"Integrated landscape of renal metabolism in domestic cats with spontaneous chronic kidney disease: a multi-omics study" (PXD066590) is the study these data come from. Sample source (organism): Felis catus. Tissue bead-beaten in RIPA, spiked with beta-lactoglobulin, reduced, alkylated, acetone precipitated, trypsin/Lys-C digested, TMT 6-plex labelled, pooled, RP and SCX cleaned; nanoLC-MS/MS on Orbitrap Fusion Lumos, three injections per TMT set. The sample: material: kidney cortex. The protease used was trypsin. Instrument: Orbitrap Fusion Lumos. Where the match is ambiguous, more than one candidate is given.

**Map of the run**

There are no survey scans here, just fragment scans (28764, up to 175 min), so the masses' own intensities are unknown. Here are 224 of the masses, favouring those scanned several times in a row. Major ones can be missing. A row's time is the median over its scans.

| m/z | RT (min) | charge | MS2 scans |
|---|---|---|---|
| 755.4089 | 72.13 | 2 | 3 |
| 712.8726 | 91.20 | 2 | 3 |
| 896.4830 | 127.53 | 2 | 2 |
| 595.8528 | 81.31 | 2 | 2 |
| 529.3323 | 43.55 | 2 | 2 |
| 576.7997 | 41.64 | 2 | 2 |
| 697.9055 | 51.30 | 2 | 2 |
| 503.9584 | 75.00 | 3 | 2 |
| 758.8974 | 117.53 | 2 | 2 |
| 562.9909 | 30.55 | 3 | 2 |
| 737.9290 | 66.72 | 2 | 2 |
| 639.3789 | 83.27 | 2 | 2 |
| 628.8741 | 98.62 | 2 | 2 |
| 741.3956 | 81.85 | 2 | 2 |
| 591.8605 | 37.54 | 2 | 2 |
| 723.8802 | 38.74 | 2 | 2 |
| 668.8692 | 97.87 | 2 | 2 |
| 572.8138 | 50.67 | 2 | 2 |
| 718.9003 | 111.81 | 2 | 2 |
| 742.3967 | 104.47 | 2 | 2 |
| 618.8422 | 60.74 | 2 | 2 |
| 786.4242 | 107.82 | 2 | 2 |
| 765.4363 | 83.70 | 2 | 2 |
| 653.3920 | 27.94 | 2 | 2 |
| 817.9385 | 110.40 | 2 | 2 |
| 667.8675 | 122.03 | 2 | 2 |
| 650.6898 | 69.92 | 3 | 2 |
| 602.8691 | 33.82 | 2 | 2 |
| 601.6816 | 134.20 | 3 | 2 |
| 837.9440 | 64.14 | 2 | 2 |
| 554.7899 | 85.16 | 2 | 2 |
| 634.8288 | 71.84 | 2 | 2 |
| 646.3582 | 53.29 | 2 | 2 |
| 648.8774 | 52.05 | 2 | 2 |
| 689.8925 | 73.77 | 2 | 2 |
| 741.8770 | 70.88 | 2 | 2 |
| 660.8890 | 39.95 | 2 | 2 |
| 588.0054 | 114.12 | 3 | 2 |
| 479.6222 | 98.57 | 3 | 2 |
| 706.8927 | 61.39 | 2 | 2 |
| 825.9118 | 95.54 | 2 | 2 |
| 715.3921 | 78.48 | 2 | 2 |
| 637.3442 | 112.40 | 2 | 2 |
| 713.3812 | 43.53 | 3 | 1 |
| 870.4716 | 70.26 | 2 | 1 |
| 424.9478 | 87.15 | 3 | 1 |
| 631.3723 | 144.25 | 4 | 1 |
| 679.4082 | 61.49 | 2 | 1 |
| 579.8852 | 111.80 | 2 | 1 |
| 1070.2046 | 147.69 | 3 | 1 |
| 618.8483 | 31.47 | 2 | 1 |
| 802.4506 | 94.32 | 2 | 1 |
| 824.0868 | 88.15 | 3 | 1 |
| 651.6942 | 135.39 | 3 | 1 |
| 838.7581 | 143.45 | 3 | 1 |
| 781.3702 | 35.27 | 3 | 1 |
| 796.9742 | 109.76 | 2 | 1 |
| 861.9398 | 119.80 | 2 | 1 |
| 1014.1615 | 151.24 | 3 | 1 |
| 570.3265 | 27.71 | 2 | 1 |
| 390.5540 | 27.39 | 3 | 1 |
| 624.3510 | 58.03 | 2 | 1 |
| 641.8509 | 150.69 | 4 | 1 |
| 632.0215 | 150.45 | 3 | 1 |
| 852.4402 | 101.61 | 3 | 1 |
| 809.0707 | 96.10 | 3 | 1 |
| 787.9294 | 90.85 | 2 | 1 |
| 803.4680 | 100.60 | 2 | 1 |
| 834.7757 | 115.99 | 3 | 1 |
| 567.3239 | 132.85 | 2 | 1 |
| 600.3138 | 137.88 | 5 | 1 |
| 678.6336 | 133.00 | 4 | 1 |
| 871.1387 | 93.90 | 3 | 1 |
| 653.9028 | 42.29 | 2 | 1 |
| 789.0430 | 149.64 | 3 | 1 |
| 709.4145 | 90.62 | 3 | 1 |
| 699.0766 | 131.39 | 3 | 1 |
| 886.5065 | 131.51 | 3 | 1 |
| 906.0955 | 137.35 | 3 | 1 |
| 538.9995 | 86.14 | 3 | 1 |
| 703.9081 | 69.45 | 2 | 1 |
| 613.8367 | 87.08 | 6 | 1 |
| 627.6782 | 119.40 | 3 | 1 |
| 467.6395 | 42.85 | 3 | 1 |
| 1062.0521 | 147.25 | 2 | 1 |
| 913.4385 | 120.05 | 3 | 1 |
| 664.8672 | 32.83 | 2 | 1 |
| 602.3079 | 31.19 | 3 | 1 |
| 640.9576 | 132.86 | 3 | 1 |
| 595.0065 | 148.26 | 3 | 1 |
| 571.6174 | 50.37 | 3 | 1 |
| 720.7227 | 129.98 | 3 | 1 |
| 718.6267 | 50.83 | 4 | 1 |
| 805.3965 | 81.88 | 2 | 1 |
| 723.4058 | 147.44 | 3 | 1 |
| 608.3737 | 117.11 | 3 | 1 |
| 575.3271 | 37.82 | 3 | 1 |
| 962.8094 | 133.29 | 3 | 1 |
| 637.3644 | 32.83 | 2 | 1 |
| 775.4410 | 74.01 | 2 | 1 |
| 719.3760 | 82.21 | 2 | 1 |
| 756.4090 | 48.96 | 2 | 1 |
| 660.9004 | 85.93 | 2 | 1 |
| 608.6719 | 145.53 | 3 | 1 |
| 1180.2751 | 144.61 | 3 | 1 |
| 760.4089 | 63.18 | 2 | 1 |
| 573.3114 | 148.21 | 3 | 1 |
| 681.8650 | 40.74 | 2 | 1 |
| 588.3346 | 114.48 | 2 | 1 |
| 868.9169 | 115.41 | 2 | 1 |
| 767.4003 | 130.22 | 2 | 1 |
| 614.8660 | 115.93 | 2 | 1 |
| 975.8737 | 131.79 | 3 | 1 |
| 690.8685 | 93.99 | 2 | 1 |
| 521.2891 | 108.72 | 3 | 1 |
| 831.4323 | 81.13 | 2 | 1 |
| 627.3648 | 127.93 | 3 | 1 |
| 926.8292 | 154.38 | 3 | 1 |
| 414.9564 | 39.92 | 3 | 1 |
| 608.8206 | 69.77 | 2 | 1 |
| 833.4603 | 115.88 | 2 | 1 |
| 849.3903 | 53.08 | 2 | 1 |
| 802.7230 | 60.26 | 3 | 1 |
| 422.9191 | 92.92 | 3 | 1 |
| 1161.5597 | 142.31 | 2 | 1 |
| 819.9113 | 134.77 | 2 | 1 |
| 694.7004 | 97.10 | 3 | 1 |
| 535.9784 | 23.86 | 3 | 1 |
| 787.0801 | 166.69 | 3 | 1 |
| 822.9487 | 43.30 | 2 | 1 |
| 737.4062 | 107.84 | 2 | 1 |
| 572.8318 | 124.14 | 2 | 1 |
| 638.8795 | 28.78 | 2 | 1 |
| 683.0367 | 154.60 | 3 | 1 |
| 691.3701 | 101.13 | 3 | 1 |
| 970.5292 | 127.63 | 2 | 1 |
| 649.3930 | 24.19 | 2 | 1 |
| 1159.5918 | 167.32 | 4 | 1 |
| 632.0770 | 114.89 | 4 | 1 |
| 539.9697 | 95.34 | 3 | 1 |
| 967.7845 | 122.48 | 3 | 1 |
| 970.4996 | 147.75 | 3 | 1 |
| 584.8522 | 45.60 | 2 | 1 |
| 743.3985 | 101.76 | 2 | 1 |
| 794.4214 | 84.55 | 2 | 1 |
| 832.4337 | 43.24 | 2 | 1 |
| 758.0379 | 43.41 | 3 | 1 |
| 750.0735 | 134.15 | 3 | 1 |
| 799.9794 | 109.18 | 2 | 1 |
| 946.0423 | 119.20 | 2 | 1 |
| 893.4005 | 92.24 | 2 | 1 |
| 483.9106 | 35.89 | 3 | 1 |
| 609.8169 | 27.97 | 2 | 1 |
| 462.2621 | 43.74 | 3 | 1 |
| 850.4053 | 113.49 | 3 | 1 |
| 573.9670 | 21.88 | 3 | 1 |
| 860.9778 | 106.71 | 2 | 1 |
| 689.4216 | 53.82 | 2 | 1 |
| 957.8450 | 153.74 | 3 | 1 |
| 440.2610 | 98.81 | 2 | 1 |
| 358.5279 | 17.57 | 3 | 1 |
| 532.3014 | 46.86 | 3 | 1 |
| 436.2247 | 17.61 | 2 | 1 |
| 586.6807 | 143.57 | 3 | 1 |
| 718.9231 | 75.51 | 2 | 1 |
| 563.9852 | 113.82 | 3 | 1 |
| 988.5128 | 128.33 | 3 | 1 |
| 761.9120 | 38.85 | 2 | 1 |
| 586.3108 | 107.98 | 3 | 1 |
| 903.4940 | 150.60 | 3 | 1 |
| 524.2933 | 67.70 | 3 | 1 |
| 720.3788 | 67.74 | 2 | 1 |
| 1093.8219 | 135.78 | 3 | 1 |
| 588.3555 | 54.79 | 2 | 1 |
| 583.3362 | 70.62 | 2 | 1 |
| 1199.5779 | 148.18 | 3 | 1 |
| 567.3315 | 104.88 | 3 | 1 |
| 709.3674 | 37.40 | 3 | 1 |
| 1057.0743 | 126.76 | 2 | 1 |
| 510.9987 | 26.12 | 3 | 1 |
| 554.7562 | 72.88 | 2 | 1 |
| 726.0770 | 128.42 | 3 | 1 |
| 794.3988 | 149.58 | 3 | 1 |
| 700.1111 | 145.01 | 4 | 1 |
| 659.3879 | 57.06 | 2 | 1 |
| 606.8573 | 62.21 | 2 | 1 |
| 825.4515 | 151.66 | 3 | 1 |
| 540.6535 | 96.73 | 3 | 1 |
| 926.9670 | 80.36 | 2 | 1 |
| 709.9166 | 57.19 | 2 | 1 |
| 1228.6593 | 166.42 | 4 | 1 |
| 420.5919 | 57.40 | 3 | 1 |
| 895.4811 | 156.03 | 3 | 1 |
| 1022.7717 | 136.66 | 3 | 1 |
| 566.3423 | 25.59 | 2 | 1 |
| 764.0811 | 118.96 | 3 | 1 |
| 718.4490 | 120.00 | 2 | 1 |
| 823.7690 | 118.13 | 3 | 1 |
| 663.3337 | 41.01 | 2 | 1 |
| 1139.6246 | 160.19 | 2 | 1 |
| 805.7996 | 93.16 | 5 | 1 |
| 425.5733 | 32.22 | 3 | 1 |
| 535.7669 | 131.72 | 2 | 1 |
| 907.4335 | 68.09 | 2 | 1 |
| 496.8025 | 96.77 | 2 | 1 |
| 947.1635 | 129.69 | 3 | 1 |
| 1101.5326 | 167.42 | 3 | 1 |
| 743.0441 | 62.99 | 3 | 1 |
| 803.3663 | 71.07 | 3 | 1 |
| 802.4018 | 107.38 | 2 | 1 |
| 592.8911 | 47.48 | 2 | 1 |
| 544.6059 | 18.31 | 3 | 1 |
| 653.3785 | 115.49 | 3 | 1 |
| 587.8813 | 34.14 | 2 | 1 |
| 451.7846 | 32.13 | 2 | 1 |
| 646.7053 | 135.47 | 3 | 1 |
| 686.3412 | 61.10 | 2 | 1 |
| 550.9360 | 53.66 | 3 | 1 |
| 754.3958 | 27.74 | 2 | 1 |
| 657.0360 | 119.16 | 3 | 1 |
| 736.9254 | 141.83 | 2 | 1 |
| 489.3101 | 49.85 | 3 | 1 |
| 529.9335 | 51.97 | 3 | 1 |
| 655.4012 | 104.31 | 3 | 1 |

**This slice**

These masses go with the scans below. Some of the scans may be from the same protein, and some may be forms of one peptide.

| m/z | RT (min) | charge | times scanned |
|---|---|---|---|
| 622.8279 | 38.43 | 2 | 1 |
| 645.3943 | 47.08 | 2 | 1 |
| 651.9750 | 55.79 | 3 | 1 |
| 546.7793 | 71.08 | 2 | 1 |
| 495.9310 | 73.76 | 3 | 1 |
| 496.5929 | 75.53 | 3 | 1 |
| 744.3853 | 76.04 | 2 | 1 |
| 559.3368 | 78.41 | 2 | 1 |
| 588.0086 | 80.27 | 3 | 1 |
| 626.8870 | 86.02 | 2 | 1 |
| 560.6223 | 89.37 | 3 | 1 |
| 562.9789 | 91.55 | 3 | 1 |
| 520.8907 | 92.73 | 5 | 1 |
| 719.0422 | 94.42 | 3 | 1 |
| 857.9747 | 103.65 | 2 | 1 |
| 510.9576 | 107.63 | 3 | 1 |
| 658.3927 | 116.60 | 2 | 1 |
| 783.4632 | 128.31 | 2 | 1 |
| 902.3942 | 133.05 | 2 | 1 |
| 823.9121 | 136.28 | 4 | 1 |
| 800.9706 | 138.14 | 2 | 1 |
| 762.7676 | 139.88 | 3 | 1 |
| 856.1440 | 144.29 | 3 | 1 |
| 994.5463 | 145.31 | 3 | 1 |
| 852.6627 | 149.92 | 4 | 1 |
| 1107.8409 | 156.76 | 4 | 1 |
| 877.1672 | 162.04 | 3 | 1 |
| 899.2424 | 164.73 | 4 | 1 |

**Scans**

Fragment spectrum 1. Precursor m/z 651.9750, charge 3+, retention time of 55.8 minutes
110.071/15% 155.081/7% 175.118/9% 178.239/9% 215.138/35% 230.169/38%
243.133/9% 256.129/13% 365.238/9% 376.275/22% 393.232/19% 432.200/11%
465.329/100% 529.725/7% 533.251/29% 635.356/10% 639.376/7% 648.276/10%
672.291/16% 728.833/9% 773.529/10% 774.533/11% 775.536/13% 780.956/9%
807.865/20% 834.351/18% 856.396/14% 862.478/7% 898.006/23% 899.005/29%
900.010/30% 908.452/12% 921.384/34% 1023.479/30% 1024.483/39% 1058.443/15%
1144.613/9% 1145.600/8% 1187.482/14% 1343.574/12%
Fragment annotation: no ion series assigned
Top candidate: not identified

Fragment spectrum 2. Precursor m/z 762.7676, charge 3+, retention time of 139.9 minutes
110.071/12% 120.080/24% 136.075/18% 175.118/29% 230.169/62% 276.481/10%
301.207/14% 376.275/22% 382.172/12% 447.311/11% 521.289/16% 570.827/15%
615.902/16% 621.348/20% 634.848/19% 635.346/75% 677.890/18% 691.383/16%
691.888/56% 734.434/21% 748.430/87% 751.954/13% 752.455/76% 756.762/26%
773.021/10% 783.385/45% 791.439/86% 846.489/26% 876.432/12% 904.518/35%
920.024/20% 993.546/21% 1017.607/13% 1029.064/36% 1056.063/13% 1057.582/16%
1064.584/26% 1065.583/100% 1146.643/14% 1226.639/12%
Fragment annotation:
y1	175.118
y7	791.439
y8	904.518
y9	1017.607
y10	1146.643
y11^2	752.455
y15^2	993.546
b1	301.207
b3	521.289
b5	783.385
b6^2	570.827
b7^2	635.346
b8^2	691.888
b9^2	748.430
b11^2	846.489
b12^2	920.024
parent-H2O^3	756.762
Imm-F	120.080
Imm-Y	136.075
whole tag	230.169
Top candidate: (tmt)-AGYFDK(tmt)EIIPVFVSSR, secure, 99%
From: Acetyl-CoA acetyltransferase 2 (HMGCLL1, A0ABI7Z4M2)

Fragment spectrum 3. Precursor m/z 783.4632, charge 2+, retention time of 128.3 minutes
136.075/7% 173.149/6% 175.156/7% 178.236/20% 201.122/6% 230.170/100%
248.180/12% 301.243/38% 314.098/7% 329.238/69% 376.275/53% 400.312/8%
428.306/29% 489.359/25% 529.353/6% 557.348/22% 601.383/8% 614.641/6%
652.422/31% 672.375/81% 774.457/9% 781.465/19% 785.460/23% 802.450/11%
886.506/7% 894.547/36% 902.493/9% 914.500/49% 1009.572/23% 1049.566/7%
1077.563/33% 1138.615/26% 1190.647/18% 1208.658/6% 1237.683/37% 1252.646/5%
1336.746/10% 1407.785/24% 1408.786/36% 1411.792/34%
Fragment annotation:
y1	376.275
y2	489.359
y3	652.422
y4	781.465
y5	894.547
y6	1009.572
y7	1138.615
y8	1237.683
b1	329.238
b2	428.306
b3	557.348
b4	672.375
b5	785.460
b6	914.500
b7	1077.563
b8	1190.647
a1	301.243
a2	400.312
a3	529.353
a6	886.506
a7	1049.566
parent-H2O^2	774.457
Imm-Y	136.075
whole tag	230.170
Top candidate: (tmt)-VVEDIEYLK(tmt), secure, 99%
From: NADH dehydrogenase [ubiquinone] 1 alpha subcomplex subunit 10, mitochondrial (NDUFA10, A0ABI7X5N5)

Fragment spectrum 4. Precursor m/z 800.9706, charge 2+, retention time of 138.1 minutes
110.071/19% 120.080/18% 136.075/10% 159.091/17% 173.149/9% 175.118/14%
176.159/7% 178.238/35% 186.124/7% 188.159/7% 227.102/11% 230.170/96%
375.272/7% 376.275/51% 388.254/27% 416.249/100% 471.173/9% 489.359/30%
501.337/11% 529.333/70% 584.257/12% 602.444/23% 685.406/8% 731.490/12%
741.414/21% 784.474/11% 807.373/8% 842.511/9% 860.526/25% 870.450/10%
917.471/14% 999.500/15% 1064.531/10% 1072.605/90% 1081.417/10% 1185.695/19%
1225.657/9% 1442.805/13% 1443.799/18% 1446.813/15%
Fragment annotation:
y1	376.275
y2	489.359
y3	602.444
y4	731.490
y5	860.526
y7	1072.605
y8	1185.695
b1	416.249
b2	529.333
b4	741.414
b5	870.450
b6	999.500
b8	1225.657
y5-H2O	842.511
a1	388.254
a2	501.337
PDEE internal	471.173
PDEEI internal	584.257
Imm-W	159.091
whole tag	230.170
Top candidate: (tmt)-WLPDEEILK(tmt), secure, 99%
From: TROVE domain-containing protein (RO60, A0ABI7Y3N1)

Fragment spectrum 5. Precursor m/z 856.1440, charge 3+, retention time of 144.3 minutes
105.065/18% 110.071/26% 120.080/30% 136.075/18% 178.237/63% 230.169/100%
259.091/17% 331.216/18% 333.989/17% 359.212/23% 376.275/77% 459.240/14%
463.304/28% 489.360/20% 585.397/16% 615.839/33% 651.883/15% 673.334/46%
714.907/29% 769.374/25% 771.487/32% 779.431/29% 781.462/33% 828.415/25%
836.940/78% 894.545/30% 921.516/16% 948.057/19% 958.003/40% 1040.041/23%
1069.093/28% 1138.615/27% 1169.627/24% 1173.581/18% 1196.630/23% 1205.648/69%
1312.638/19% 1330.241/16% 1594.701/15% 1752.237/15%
Compared with scan 3, this peptide measures about 1000.50 Da heavier. Shared peaks include that scan's y1, y2, y4, y5 and y7.
Fragment annotation:
y1	376.275
y2	489.360
y4	781.462
y5	894.545
y7	1138.615
y14^2	1069.093
b1	359.212
b4	673.334
b7^2	615.839
b9^2	714.907
b10^2	779.431
b11^2	836.940
b13^2	958.003
a1	331.216
Imm-Y	136.075
whole tag	230.169
Top candidate: (tmt)-EAQDAEK(tmt)VVEDIEYLK(tmt), secure, 99%
From: NADH dehydrogenase [ubiquinone] 1 alpha subcomplex subunit 10, mitochondrial (NDUFA10, A0ABI7X5N5)

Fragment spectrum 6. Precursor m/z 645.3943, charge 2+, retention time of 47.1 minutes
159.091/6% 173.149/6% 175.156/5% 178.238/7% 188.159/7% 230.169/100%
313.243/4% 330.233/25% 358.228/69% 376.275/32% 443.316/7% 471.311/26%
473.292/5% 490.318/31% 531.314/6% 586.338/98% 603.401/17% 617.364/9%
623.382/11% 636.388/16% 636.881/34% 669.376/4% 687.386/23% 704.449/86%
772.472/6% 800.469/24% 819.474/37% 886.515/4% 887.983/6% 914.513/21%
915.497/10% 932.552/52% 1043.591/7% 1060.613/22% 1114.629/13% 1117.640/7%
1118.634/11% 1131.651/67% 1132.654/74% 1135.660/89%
Fragment annotation:
y1	376.275
y2	490.318
y3	603.401
y4	704.449
y5	819.474
y6	932.552
b1	358.228
b2	471.311
b3	586.338
b4	687.386
b5	800.469
b6	914.513
y2-NH3	473.292
b4-H2O	669.376
a1	330.233
a2	443.316
a5	772.472
a6	886.515
parent-H2O^2	636.388
parent-NH3^2	636.881
whole tag	230.169
Top candidate: (tmt)-QLDTLNK(tmt), secure, 99%
From: Aldo-keto reductase family 1 member A1 (AKR1A1, A0ABI8A0B5)

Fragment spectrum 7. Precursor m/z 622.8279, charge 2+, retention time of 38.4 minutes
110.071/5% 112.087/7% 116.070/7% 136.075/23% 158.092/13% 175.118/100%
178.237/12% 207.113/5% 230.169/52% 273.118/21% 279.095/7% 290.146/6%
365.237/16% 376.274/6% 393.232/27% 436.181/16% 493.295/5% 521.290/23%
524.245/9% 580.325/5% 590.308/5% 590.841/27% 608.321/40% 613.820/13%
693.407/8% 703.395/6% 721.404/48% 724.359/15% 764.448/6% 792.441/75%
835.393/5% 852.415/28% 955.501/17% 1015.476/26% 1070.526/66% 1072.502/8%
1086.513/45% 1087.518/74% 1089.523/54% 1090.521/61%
Fragment annotation:
y1	175.118
y2	290.146
y4	524.245
y6	724.359
y7	852.415
b1	393.232
b2	521.290
b3	608.321
b4	721.404
b5	792.441
b6	955.501
b7	1070.526
y1-NH3	158.092
y2-NH3	273.118
y3-NH3	436.181
y7-NH3	835.393
b3-H2O	590.308
b4-H2O	703.395
a1	365.237
a2	493.295
a3	580.325
a4	693.407
a5	764.448
parent-H2O^2	613.820
YD internal	279.095
Imm-R-NH3	112.087
Imm-Y	136.075
whole tag	230.169
Top candidate: (tmt)-YQSLAYDR, secure, 99%
From: Prolactin receptor (PRLR, A0ABI7XZK8)

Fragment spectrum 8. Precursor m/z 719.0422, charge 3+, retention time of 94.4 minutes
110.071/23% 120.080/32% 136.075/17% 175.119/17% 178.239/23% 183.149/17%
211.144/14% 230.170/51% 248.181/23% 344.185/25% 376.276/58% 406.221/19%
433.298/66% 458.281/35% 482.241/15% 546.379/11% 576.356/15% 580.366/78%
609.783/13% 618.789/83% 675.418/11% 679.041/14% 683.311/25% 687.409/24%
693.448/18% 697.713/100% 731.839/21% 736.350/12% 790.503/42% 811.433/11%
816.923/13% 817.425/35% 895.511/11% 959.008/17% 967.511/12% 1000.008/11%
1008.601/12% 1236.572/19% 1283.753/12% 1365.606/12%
Fragment annotation:
y1	376.276
y2	433.298
y3	580.366
y4	693.448
y5	790.503
b4^2	344.185
b6^2	482.241
b9	1236.572
b9^2	618.789
b10	1365.606
b10^2	683.311
b11^2	731.839
b9-H2O^2	609.783
PI-CO internal	183.149
PI internal	211.144
Imm-F	120.080
whole tag	230.170
Top candidate: (tmt)-RDADFEGTDEPIFGK(tmt), secure, 99%
From: Mtr4 exosome RNA helicase (MTREX, A0ABI7Z826)

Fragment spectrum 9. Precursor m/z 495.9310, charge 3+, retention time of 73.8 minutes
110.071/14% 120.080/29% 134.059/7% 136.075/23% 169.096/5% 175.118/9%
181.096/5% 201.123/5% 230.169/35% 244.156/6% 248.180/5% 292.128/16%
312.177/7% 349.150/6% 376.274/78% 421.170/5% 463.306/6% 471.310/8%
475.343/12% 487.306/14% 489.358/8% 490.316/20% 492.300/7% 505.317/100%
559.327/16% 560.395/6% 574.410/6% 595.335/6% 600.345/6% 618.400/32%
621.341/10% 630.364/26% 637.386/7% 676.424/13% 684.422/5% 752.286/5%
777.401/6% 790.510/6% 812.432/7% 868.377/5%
Fragment annotation:
y1	376.274
y2	505.317
y3	618.400
b2	292.128
b3	421.170
b7	868.377
y2-H2O	487.306
y2-H2O^2	244.156
b6-NH3	752.286
SFN internal	349.150
Imm-F	120.080
Imm-Y	136.075
whole tag	230.169
Top candidate: YQESFNVIEK(tmt), secure, 99%
From: Enoyl-CoA hydratase 1 (ECH1, A0ABI8AAK7)

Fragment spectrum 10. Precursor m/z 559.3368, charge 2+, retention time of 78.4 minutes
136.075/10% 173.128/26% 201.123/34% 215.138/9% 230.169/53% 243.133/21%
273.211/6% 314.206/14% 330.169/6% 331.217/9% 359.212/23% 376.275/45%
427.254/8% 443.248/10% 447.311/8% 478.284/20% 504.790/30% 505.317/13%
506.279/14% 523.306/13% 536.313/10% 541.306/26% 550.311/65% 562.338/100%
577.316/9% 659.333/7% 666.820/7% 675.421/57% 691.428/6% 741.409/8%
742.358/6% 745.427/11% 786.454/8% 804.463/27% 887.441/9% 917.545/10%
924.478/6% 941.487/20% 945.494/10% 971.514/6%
Fragment annotation:
y1	376.275
y2	505.317
y3	562.338
y4	675.421
y5	804.463
y6	917.545
b2	201.123
b3	314.206
b4	443.248
y5-H2O	786.454
a2	173.128
LE-CO internal	215.138
LE internal	243.133
whole tag	230.169
Top candidate: SLLELGEK(tmt), secure, 99%
From: Spectrin alpha, non-erythrocytic 1 (SPTAN1, A0ABI8AFX9)

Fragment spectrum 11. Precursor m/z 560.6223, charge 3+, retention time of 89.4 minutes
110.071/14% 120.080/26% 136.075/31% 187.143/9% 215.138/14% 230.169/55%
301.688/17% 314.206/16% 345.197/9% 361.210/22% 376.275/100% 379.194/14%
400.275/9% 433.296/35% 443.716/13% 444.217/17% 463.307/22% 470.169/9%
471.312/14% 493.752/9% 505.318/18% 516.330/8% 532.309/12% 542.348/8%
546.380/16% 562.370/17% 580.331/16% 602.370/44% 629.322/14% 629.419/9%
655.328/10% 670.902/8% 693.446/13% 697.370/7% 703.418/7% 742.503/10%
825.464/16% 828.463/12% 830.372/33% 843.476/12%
Fragment annotation:
y1	376.275
y2	505.318
y3	602.370
y3^2	301.688
y4	703.418
b1	361.210
b5	830.372
PPC(cam)D internal	470.169
Imm-F	120.080
whole tag	230.169
Top candidate: (tmt)-MPPC(cam)DFTPEK(tmt), secure, 99%
From: Prolactin receptor (PRLR, A0ABI7XZK8)

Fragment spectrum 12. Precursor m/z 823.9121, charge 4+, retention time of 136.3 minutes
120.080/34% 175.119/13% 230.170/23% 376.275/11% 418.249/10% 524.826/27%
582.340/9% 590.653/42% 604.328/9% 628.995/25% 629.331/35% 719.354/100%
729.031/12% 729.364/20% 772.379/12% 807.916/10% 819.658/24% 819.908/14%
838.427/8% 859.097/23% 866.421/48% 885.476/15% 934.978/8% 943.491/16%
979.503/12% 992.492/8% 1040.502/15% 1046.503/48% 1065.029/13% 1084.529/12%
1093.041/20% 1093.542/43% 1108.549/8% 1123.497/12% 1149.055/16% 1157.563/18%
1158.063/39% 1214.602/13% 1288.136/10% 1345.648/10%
Fragment annotation:
y1	175.119
y7^2	524.826
y8^2	582.340
y13^2	885.476
y13^3	590.653
y14^3	628.995
y18^2	1093.041
y18^3	729.031
y19^2	1157.563
b2	418.249
b3	604.328
b4	719.354
b5	866.421
b6	979.503
b7	1108.549
y18-NH3^2	1084.529
y19-NH3^2	1149.055
a5	838.427
parent-NH3^4	819.658
Imm-F	120.080
whole tag	230.170
y14^3 13C	629.331
y18^3 13C	729.364
parent-NH3^4 13C	819.908
y18^2 13C	1093.542
y19^2 13C	1158.063
Top candidate: (tmt)-STWDFIEGGADDSFTRDDNIAAFK(tmt)R, probable, 90%
From: FMN hydroxy acid dehydrogenase domain-containing protein (HAO2, A0ABI8A0C7)

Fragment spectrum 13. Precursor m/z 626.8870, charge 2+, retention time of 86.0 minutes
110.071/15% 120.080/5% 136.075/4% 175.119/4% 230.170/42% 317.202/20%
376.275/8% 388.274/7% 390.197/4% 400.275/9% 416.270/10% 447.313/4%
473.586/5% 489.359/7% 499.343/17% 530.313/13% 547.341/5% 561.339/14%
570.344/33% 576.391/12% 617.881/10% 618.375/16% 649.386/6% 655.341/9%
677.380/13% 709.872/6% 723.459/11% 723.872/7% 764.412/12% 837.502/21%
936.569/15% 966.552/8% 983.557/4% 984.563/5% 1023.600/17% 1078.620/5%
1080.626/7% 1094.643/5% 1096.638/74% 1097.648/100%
Fragment annotation:
y2	489.359
y3	576.391
y4	723.459
y5	837.502
y6	936.569
b1	317.202
b2	416.270
b3	530.313
b4	677.380
b5	764.412
b6^2	561.339
a2	388.274
a4	649.386
parent-H2O^2	617.881
parent-NH3^2	618.375
Imm-F	120.080
whole tag	230.170
Top candidate: (tmt)-SVNFSK(tmt)L, secure, 99%
From: Enoyl-CoA hydratase 1 (ECH1, A0ABI8AAK7)

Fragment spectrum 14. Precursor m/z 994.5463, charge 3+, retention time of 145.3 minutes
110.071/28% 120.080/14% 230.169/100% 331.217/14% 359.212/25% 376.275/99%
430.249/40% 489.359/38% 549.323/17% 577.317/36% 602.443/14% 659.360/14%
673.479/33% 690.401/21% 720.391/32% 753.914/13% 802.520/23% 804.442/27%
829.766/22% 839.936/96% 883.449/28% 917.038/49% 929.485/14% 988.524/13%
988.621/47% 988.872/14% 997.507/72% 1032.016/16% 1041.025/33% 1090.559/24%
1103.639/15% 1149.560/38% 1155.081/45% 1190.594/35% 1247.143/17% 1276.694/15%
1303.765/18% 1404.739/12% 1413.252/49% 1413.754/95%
Fragment annotation:
y1	376.275
y2	489.359
y3	602.443
y4	673.479
y5	802.520
y7	988.621
y8	1103.639
y10	1303.765
y13^2	917.038
y19^2	1276.694
b1	359.212
b2	430.249
b3	577.317
b4	690.401
b5	804.442
b8	1149.560
b9^2	753.914
b11^2	839.936
b12^2	883.449
b14^2	997.507
b15^2	1041.025
b16^2	1090.559
b17^2	1155.081
b18^2	1190.594
b19^2	1247.143
b15-H2O^2	1032.016
a1	331.217
a3	549.323
parent-NH3^3	988.872
Imm-F	120.080
whole tag	230.169
Top candidate: (tmt)-EAFLNTEDK(tmt)GDSLDSVEALIK(tmt), secure, 99%
From: Spectrin alpha, non-erythrocytic 1 (SPTAN1, A0ABI8AFX9)

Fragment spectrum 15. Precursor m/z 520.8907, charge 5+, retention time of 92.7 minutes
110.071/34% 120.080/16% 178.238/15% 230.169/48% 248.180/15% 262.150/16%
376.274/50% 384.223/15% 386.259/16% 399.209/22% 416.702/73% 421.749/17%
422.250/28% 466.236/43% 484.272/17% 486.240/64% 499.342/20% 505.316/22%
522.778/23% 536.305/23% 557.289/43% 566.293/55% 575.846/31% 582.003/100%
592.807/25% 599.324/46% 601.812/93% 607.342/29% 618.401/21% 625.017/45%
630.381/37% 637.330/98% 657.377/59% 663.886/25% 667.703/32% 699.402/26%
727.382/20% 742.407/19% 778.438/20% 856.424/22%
Fragment annotation:
y2	262.150
y3	399.209
y4	486.240
y5	599.324
y6	727.382
y7	856.424
y8^2	607.342
y9^2	663.886
y10^2	699.402
y12^2	778.438
b5^2	416.702
b6^2	466.236
b7^2	522.778
b8^2	566.293
b9^2	601.812
b10^2	637.330
b12^3	582.003
b13^3	625.017
b14^3	667.703
b2-NH3	484.272
b8-H2O^2	557.289
b9-H2O^2	592.807
Imm-H	110.071
whole tag	230.169
Top candidate: (tmt)-DRDTDVLSAALK(tmt)EQLSHSR via the M+1 peak, secure, 99%
From: Coiled-coil domain containing 51 (CCDC51, A0ABI8ALV5)

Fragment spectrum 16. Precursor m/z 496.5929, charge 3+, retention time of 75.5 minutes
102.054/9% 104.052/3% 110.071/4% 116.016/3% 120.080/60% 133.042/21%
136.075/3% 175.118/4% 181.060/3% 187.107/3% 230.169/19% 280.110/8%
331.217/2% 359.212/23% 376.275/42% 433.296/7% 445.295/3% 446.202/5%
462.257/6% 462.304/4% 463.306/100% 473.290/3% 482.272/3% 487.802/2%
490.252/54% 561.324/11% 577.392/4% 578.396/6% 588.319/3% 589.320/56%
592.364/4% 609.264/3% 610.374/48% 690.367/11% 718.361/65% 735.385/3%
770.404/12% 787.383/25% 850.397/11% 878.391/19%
Fragment annotation:
y1	376.275
y2	463.306
y3	610.374
y4	770.404
b1	359.212
b2	490.252
b3	589.320
b4	718.361
b5	878.391
y2-H2O	445.295
y3-H2O	592.364
a1	331.217
a2	462.257
a3	561.324
a4	690.367
a5	850.397
Imm-E	102.054
Imm-M	104.052
Imm-F	120.080
Imm-C(cam)	133.042
whole tag	230.169
Top candidate: (tmt)-EMVEC(cam)FSK(tmt), secure, 99%
From: Enoyl-CoA hydratase 1 (ECH1, A0ABI8AAK7)

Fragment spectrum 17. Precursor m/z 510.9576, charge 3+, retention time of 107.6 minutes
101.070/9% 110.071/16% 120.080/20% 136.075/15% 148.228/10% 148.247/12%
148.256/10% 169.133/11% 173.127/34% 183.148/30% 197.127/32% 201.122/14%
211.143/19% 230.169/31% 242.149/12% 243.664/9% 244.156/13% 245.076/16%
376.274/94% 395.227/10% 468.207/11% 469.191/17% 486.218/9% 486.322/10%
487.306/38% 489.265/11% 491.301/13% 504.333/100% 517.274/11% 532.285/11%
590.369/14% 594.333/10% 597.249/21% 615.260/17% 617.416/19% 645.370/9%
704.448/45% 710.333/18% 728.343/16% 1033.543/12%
Fragment annotation:
y1	376.274
y2	504.333
y3	617.416
y4	704.448
b2	242.149
b4	486.218
b5	615.260
b6	728.343
y2-H2O	486.322
y2-NH3	487.306
y2-NH3^2	244.156
b4-H2O	468.207
b4-NH3	469.191
b5-H2O	597.249
b6-H2O	710.333
a1	101.070
SL-CO internal	173.127
SL internal	201.122
ED internal	245.076
whole tag	230.169
Top candidate: QLEDELVSLQK(tmt), secure, 99%
From: Tropomyosin 1 (TPM1, A0ABI7YUZ8)

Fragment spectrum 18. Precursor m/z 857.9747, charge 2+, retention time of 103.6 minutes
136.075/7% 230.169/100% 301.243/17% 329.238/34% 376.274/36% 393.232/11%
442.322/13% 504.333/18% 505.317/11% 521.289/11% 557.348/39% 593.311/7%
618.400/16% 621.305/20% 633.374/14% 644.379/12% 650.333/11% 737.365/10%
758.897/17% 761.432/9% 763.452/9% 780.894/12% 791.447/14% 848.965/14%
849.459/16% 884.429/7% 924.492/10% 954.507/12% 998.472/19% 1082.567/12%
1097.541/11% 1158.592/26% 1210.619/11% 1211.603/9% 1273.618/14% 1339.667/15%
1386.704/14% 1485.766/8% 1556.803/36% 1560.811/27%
Against scan 9, the neutral mass is about 229.16 Da heavier. The peaks in common include that scan's y1, y2 and y3. Shifted by that mass: scan 9's b2 to 521.289, b3 to 650.333, b7 to 1097.541.
Fragment annotation:
y1	376.274
y2	505.317
y3	618.400
b1	393.232
b2	521.289
b3	650.333
b4	737.365
b5	884.429
b6	998.472
b7	1097.541
b8	1210.619
b9	1339.667
parent-H2O^2	848.965
parent-NH3^2	849.459
Imm-Y	136.075
whole tag	230.169
Top candidate: (tmt)-YQESFNVIEK(tmt), secure, 99%
From: Enoyl-CoA hydratase 1 (ECH1, A0ABI8AAK7)

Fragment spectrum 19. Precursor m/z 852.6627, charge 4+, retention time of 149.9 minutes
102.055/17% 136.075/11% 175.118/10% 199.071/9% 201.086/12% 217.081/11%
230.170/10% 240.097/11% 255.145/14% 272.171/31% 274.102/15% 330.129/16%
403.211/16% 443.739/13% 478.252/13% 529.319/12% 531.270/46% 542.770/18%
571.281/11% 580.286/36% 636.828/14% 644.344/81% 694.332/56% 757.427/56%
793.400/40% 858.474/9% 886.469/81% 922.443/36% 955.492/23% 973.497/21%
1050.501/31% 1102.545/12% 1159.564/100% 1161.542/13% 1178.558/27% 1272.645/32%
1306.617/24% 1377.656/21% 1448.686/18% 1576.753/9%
Fragment annotation:
y1	175.118
y2	272.171
y3	403.211
y5	531.270
y6	694.332
y7	793.400
y8	922.443
y9	1050.501
y10	1178.558
y11	1306.617
y12	1377.656
y13	1448.686
y14	1576.753
b3	529.319
b4	644.344
b5	757.427
b6	886.469
b7	973.497
b8	1102.545
b9	1159.564
b10	1272.645
y2-NH3	255.145
y10-NH3	1161.542
b7-H2O	955.492
a6	858.474
ES-H2O internal	199.071
AE internal	201.086
ES internal	217.081
SEG internal	274.102
AEE internal	330.129
Imm-E	102.055
Imm-Y	136.075
whole tag	230.170
Top candidate: (tmt)-VAEDLESEGLMAEEVQAAQQQEVYGAMPR, secure, 99%
From: Spectrin alpha, non-erythrocytic 1 (SPTAN1, A0ABI8AFX9)

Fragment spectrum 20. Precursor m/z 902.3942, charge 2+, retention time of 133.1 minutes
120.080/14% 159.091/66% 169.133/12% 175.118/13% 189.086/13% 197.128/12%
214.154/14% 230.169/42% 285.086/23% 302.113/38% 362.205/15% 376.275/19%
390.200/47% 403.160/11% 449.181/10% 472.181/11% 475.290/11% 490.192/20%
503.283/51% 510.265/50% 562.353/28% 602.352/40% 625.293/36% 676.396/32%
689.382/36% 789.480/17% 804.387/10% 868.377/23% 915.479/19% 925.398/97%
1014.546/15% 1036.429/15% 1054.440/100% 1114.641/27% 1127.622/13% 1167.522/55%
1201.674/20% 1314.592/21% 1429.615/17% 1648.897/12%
Fragment annotation:
y1	175.118
y4	510.265
y5	625.293
y8	868.377
y9	925.398
y10	1054.440
y11	1167.522
y12	1314.592
y13	1429.615
b2	189.086
b4	490.192
y10-H2O	1036.429
b4-H2O	472.181
WD internal	302.113
FIE internal	390.200
TWD internal	403.160
WDF internal	449.181
Imm-F	120.080
Imm-W	159.091
Top candidate: STWDFIEGGADDSFTR, secure, 99%
From: FMN hydroxy acid dehydrogenase domain-containing protein (HAO2, A0ABI8A0C7)

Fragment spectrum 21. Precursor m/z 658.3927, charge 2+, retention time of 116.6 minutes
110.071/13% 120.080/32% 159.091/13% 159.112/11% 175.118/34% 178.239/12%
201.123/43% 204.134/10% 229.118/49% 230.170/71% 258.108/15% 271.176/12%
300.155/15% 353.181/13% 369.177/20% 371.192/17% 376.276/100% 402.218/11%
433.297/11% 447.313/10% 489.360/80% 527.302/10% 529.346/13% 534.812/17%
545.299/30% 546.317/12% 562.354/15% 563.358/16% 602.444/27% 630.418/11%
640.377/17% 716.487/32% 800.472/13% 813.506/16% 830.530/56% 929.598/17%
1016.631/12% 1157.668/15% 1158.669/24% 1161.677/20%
Fragment annotation:
y1	376.276
y2	489.360
y3	602.444
y4	716.487
y5	830.530
y6	929.598
y7	1016.631
b2	229.118
b3	300.155
y5-NH3	813.506
b4-H2O	369.177
a2	201.123
whole tag	230.170
Top candidate: DLASVNNLLK(tmt), secure, 99%
From: Spectrin alpha, non-erythrocytic 1 (SPTAN1, A0ABI8AFX9)

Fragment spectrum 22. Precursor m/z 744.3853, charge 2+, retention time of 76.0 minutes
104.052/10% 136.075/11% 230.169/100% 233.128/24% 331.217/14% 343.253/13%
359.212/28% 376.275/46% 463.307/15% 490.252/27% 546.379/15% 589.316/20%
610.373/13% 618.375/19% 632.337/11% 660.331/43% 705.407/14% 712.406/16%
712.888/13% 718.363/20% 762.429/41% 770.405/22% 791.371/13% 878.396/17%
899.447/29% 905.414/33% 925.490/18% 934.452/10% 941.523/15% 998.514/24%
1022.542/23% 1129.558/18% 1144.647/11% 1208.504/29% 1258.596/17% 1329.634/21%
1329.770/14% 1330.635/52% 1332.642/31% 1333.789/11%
Same neutral mass as scan 16, at another charge. Shared peaks include scan 16's b2, b3, b4, b5, y1, y2, y3 and y4.
Fragment annotation:
y1	376.275
y2	463.307
y3	610.373
y4	770.405
y5	899.447
y6	998.514
y7	1129.558
b1	359.212
b2	490.252
b3	589.316
b4	718.363
b5	878.396
a1	331.217
Imm-M	104.052
whole tag	230.169
Top candidate: (tmt)-EMVEC(cam)FSK(tmt), secure, 99%
From: Enoyl-CoA hydratase 1 (ECH1, A0ABI8AAK7)

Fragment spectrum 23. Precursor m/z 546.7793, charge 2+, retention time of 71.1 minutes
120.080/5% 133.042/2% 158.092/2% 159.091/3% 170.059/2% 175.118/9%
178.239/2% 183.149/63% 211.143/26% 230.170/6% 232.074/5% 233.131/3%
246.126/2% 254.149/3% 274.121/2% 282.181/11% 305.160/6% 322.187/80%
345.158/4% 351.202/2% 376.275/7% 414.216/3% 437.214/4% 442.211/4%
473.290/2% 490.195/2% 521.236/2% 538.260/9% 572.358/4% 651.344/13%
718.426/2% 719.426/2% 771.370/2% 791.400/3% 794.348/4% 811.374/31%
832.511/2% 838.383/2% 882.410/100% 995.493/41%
Fragment annotation:
y1	175.118
y2	322.187
y3	437.214
y4	538.260
y5	651.344
y6	811.374
y7	882.410
y8	995.493
b2	211.143
b3	282.181
b4	442.211
b7	771.370
y1-NH3	158.092
y2-NH3	305.160
y4-NH3	521.236
y6-NH3	794.348
a2	183.149
a4	414.216
AC(cam) internal	232.074
C(cam)L-CO internal	246.126
C(cam)L internal	274.121
LAC(cam) internal	345.158
C(cam)LTD internal	490.195
Imm-F	120.080
Imm-C(cam)	133.042
Top candidate: PLAC(cam)LTDFR, secure, 99%
From: FMN hydroxy acid dehydrogenase domain-containing protein (HAO2, A0ABI8A0C7)

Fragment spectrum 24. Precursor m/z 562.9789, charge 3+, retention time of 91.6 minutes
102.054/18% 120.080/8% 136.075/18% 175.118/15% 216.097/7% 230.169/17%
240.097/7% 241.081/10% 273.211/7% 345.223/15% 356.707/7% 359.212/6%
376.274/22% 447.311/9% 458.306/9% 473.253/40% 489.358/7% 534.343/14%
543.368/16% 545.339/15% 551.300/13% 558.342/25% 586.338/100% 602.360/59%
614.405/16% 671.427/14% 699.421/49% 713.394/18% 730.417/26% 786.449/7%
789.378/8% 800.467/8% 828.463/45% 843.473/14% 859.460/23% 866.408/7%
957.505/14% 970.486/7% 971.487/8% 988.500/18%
Fragment annotation:
y1	175.118
y3	345.223
y4	458.306
y5	545.339
y6	602.360
y7	730.417
y8	859.460
y9	988.500
y10^2	551.300
b1	359.212
b2	473.253
b3	586.338
b4	699.421
b5	828.463
b6	957.505
y7-NH3	713.394
y7-H2O^2	356.707
y9-H2O	970.486
a3	558.342
a4	671.427
a5	800.467
Imm-E	102.054
whole tag	230.169
y9-H2O 13C	971.487
Top candidate: (tmt)-ENLLEEQGSIAVR, secure, 99%
From: Spectrin alpha, non-erythrocytic 1 (SPTAN1, A0ABI8AFX9)

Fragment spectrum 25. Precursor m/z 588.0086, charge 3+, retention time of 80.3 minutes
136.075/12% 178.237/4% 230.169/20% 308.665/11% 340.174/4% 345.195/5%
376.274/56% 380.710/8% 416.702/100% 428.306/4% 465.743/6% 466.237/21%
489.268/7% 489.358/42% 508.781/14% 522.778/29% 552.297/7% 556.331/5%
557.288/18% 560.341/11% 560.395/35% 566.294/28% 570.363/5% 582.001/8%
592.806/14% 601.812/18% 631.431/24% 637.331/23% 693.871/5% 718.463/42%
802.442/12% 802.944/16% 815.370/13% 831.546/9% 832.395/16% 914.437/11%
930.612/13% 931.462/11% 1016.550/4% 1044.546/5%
Fragment annotation:
y1	376.274
y2	489.358
y3	560.395
y4	631.431
y5	718.463
y6	831.546
y7	930.612
b1	345.195
b3^2	308.665
b5	832.395
b5^2	416.702
b6	931.462
b6^2	466.237
b7	1044.546
b7^2	522.778
b8^2	566.294
b9^2	601.812
b10^2	637.331
b11^2	693.871
b5-NH3	815.370
b6-NH3	914.437
b8-H2O^2	557.288
b9-H2O^2	592.806
a7	1016.550
parent-H2O^3	582.001
whole tag	230.169
Top candidate: (tmt)-DRDTDVLSAALK(tmt), secure, 99%
From: Coiled-coil domain containing 51 (CCDC51, A0ABI8ALV5)

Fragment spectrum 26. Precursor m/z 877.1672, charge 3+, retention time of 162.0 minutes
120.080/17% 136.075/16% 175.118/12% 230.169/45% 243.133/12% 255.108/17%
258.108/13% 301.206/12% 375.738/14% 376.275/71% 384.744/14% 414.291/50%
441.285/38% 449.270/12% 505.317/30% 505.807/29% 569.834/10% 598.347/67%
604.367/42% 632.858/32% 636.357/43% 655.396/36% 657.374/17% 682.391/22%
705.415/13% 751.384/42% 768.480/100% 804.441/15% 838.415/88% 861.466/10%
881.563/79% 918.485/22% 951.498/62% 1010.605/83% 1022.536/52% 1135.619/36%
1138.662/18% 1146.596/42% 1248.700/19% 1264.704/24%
Fragment annotation:
y1	376.275
y2	505.317
y3	636.357
y4	751.384
y5	838.415
y6	951.498
y7	1022.536
y8	1135.619
y9	1248.700
b1	301.206
b2	414.291
b5	655.396
b6	768.480
b7	881.563
b8	1010.605
b9	1138.662
b11-H2O	1264.704
LE internal	243.133
EQ internal	258.108
whole tag	230.169
Top candidate: (tmt)-ALPGSLLEQGSVILALSDMEK(tmt), secure, 99%
From: Coiled-coil domain containing 51 (CCDC51, A0ABI8ALV5)

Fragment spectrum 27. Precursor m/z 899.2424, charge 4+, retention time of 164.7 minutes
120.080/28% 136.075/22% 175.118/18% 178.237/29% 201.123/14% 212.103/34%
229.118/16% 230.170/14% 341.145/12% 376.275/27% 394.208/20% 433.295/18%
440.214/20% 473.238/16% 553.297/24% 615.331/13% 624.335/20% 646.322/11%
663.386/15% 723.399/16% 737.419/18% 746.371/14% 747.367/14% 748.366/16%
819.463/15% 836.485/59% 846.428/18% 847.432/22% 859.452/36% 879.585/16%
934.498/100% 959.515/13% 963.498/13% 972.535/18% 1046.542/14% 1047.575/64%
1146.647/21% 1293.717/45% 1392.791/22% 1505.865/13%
Fragment annotation:
y1	175.118
y7	934.498
y9	1146.647
y10	1293.717
y11	1392.791
y12	1505.865
b5	553.297
b7	737.419
b8	836.485
b10	1047.575
b8-NH3	819.463
LS internal	201.123
PN internal	212.103
DL internal	229.118
PEN internal	341.145
PENV internal	440.214
PENVIA internal	624.335
Imm-F	120.080
Top candidate: LPENVIAVPNLSEAVQDADLLVFVIPHQFIHR, probable, 90%
From: Glycerol-3-phosphate dehydrogenase [NAD(+)] (GPD1L, A0ABI7WYZ4)

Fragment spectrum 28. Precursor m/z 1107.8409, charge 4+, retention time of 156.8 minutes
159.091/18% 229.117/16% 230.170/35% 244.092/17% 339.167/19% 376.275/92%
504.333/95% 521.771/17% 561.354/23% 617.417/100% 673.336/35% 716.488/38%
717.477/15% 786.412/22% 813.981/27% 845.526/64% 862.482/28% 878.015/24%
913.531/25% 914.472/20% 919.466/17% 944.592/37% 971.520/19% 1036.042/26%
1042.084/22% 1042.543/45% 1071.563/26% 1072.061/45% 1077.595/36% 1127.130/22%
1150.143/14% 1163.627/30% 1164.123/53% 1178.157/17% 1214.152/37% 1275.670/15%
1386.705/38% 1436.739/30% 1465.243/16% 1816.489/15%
Fragment annotation:
y1	376.275
y2	504.333
y3	617.417
y4	716.488
y5	845.526
y6	944.592
b4	673.336
b5	786.412
b6	914.472
b7	1042.543
b12^2	971.520
b13^2	1036.042
b14^2	1071.563
b16^2	1163.627
b17^2	1214.152
b20^2	1386.705
EV internal	229.117
NE internal	244.092
Imm-W	159.091
whole tag	230.170
b14^2 13C	1072.061
b16^2 13C	1164.123
Top candidate: (tmt)-EANELQQWINEK(tmt)EAALTSEEVGADLEQVEVLQK(tmt), secure, 99%
From: Spectrin alpha, non-erythrocytic 1 (SPTAN1, A0ABI8AFX9)

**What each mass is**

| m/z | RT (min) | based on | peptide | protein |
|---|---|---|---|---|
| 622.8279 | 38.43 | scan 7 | (tmt)-YQSLAYDR | PRLR |
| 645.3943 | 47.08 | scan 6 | (tmt)-QLDTLNK(tmt) | AKR1A1 |
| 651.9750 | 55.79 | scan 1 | unlabelled | - |
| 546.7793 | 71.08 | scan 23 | PLAC(cam)LTDFR | HAO2 |
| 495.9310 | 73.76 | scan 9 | YQESFNVIEK(tmt) | ECH1 |
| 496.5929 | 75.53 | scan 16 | (tmt)-EMVEC(cam)FSK(tmt) | ECH1 |
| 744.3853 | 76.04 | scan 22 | (tmt)-EMVEC(cam)FSK(tmt) | ECH1 |
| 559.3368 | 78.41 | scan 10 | SLLELGEK(tmt) | SPTAN1 |
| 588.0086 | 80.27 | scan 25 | (tmt)-DRDTDVLSAALK(tmt) | CCDC51 |
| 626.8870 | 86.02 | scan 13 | (tmt)-SVNFSK(tmt)L | ECH1 |
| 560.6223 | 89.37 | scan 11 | (tmt)-MPPC(cam)DFTPEK(tmt) | PRLR |
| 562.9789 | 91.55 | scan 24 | (tmt)-ENLLEEQGSIAVR | SPTAN1 |
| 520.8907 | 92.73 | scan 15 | (tmt)-DRDTDVLSAALK(tmt)EQLSHSR via the M+1 peak | CCDC51 |
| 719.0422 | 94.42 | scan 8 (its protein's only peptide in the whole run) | (tmt)-RDADFEGTDEPIFGK(tmt) | MTREX (rests on one peptide) |
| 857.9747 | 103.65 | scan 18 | (tmt)-YQESFNVIEK(tmt) | ECH1 |
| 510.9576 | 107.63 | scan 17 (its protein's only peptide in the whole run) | QLEDELVSLQK(tmt) | TPM1 (rests on one peptide) |
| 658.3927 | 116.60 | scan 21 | DLASVNNLLK(tmt) | SPTAN1 |
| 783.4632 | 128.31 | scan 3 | (tmt)-VVEDIEYLK(tmt) | NDUFA10 |
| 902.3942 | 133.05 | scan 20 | STWDFIEGGADDSFTR | HAO2 |
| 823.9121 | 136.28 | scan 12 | (tmt)-STWDFIEGGADDSFTRDDNIAAFK(tmt)R | HAO2 |
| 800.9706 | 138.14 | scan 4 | (tmt)-WLPDEEILK(tmt) | RO60 |
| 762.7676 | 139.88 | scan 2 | (tmt)-AGYFDK(tmt)EIIPVFVSSR | HMGCLL1 |
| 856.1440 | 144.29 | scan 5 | (tmt)-EAQDAEK(tmt)VVEDIEYLK(tmt) | NDUFA10 |
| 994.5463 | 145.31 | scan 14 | (tmt)-EAFLNTEDK(tmt)GDSLDSVEALIK(tmt) | SPTAN1 |
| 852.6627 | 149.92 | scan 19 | (tmt)-VAEDLESEGLMAEEVQAAQQQEVYGAMPR | SPTAN1 |
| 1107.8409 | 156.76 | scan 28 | (tmt)-EANELQQWINEK(tmt)EAALTSEEVGADLEQVEVLQK(tmt) | SPTAN1 |
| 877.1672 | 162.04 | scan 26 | (tmt)-ALPGSLLEQGSVILALSDMEK(tmt) | CCDC51 |
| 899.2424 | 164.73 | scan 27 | LPENVIAVPNLSEAVQDADLLVFVIPHQFIHR | GPD1L |

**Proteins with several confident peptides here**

- Scans 3 and 5: 2 peptides of NADH dehydrogenase [ubiquinone] 1 alpha subcomplex subunit 10, mitochondrial (NDUFA10, A0ABI7X5N5). These scans cover residues 262-277 of its 455 residues.
- Scans 7 and 11: 2 peptides of Prolactin receptor (PRLR, A0ABI7XZK8). These scans cover residues 339-356 of its 412 residues.
- Scans 9, 13, 16, 18 and 22: 3 peptides of Enoyl-CoA hydratase 1 (ECH1, A0ABI8AAK7). These scans cover residues 80-87, 141-150 and 314-320 of its 320 residues.
- Scans 10, 14, 19, 21, 24 and 28: 6 peptides of Spectrin alpha, non-erythrocytic 1 (SPTAN1, A0ABI8AFX9). These scans cover residues 1033-1045, 1075-1082, 1099-1131, 1153-1181, 1465-1485 and 1689-1698 of its 2472 residues.
- Scans 12, 20 and 23: 3 peptides of FMN hydroxy acid dehydrogenase domain-containing protein (HAO2, A0ABI8A0C7). These scans cover residues 25-33 and 43-67 of its 376 residues.
- Scans 15, 25 and 26: 3 peptides of Coiled-coil domain containing 51 (CCDC51, A0ABI8ALV5). These scans cover residues 313-331 and 376-396 of its 431 residues.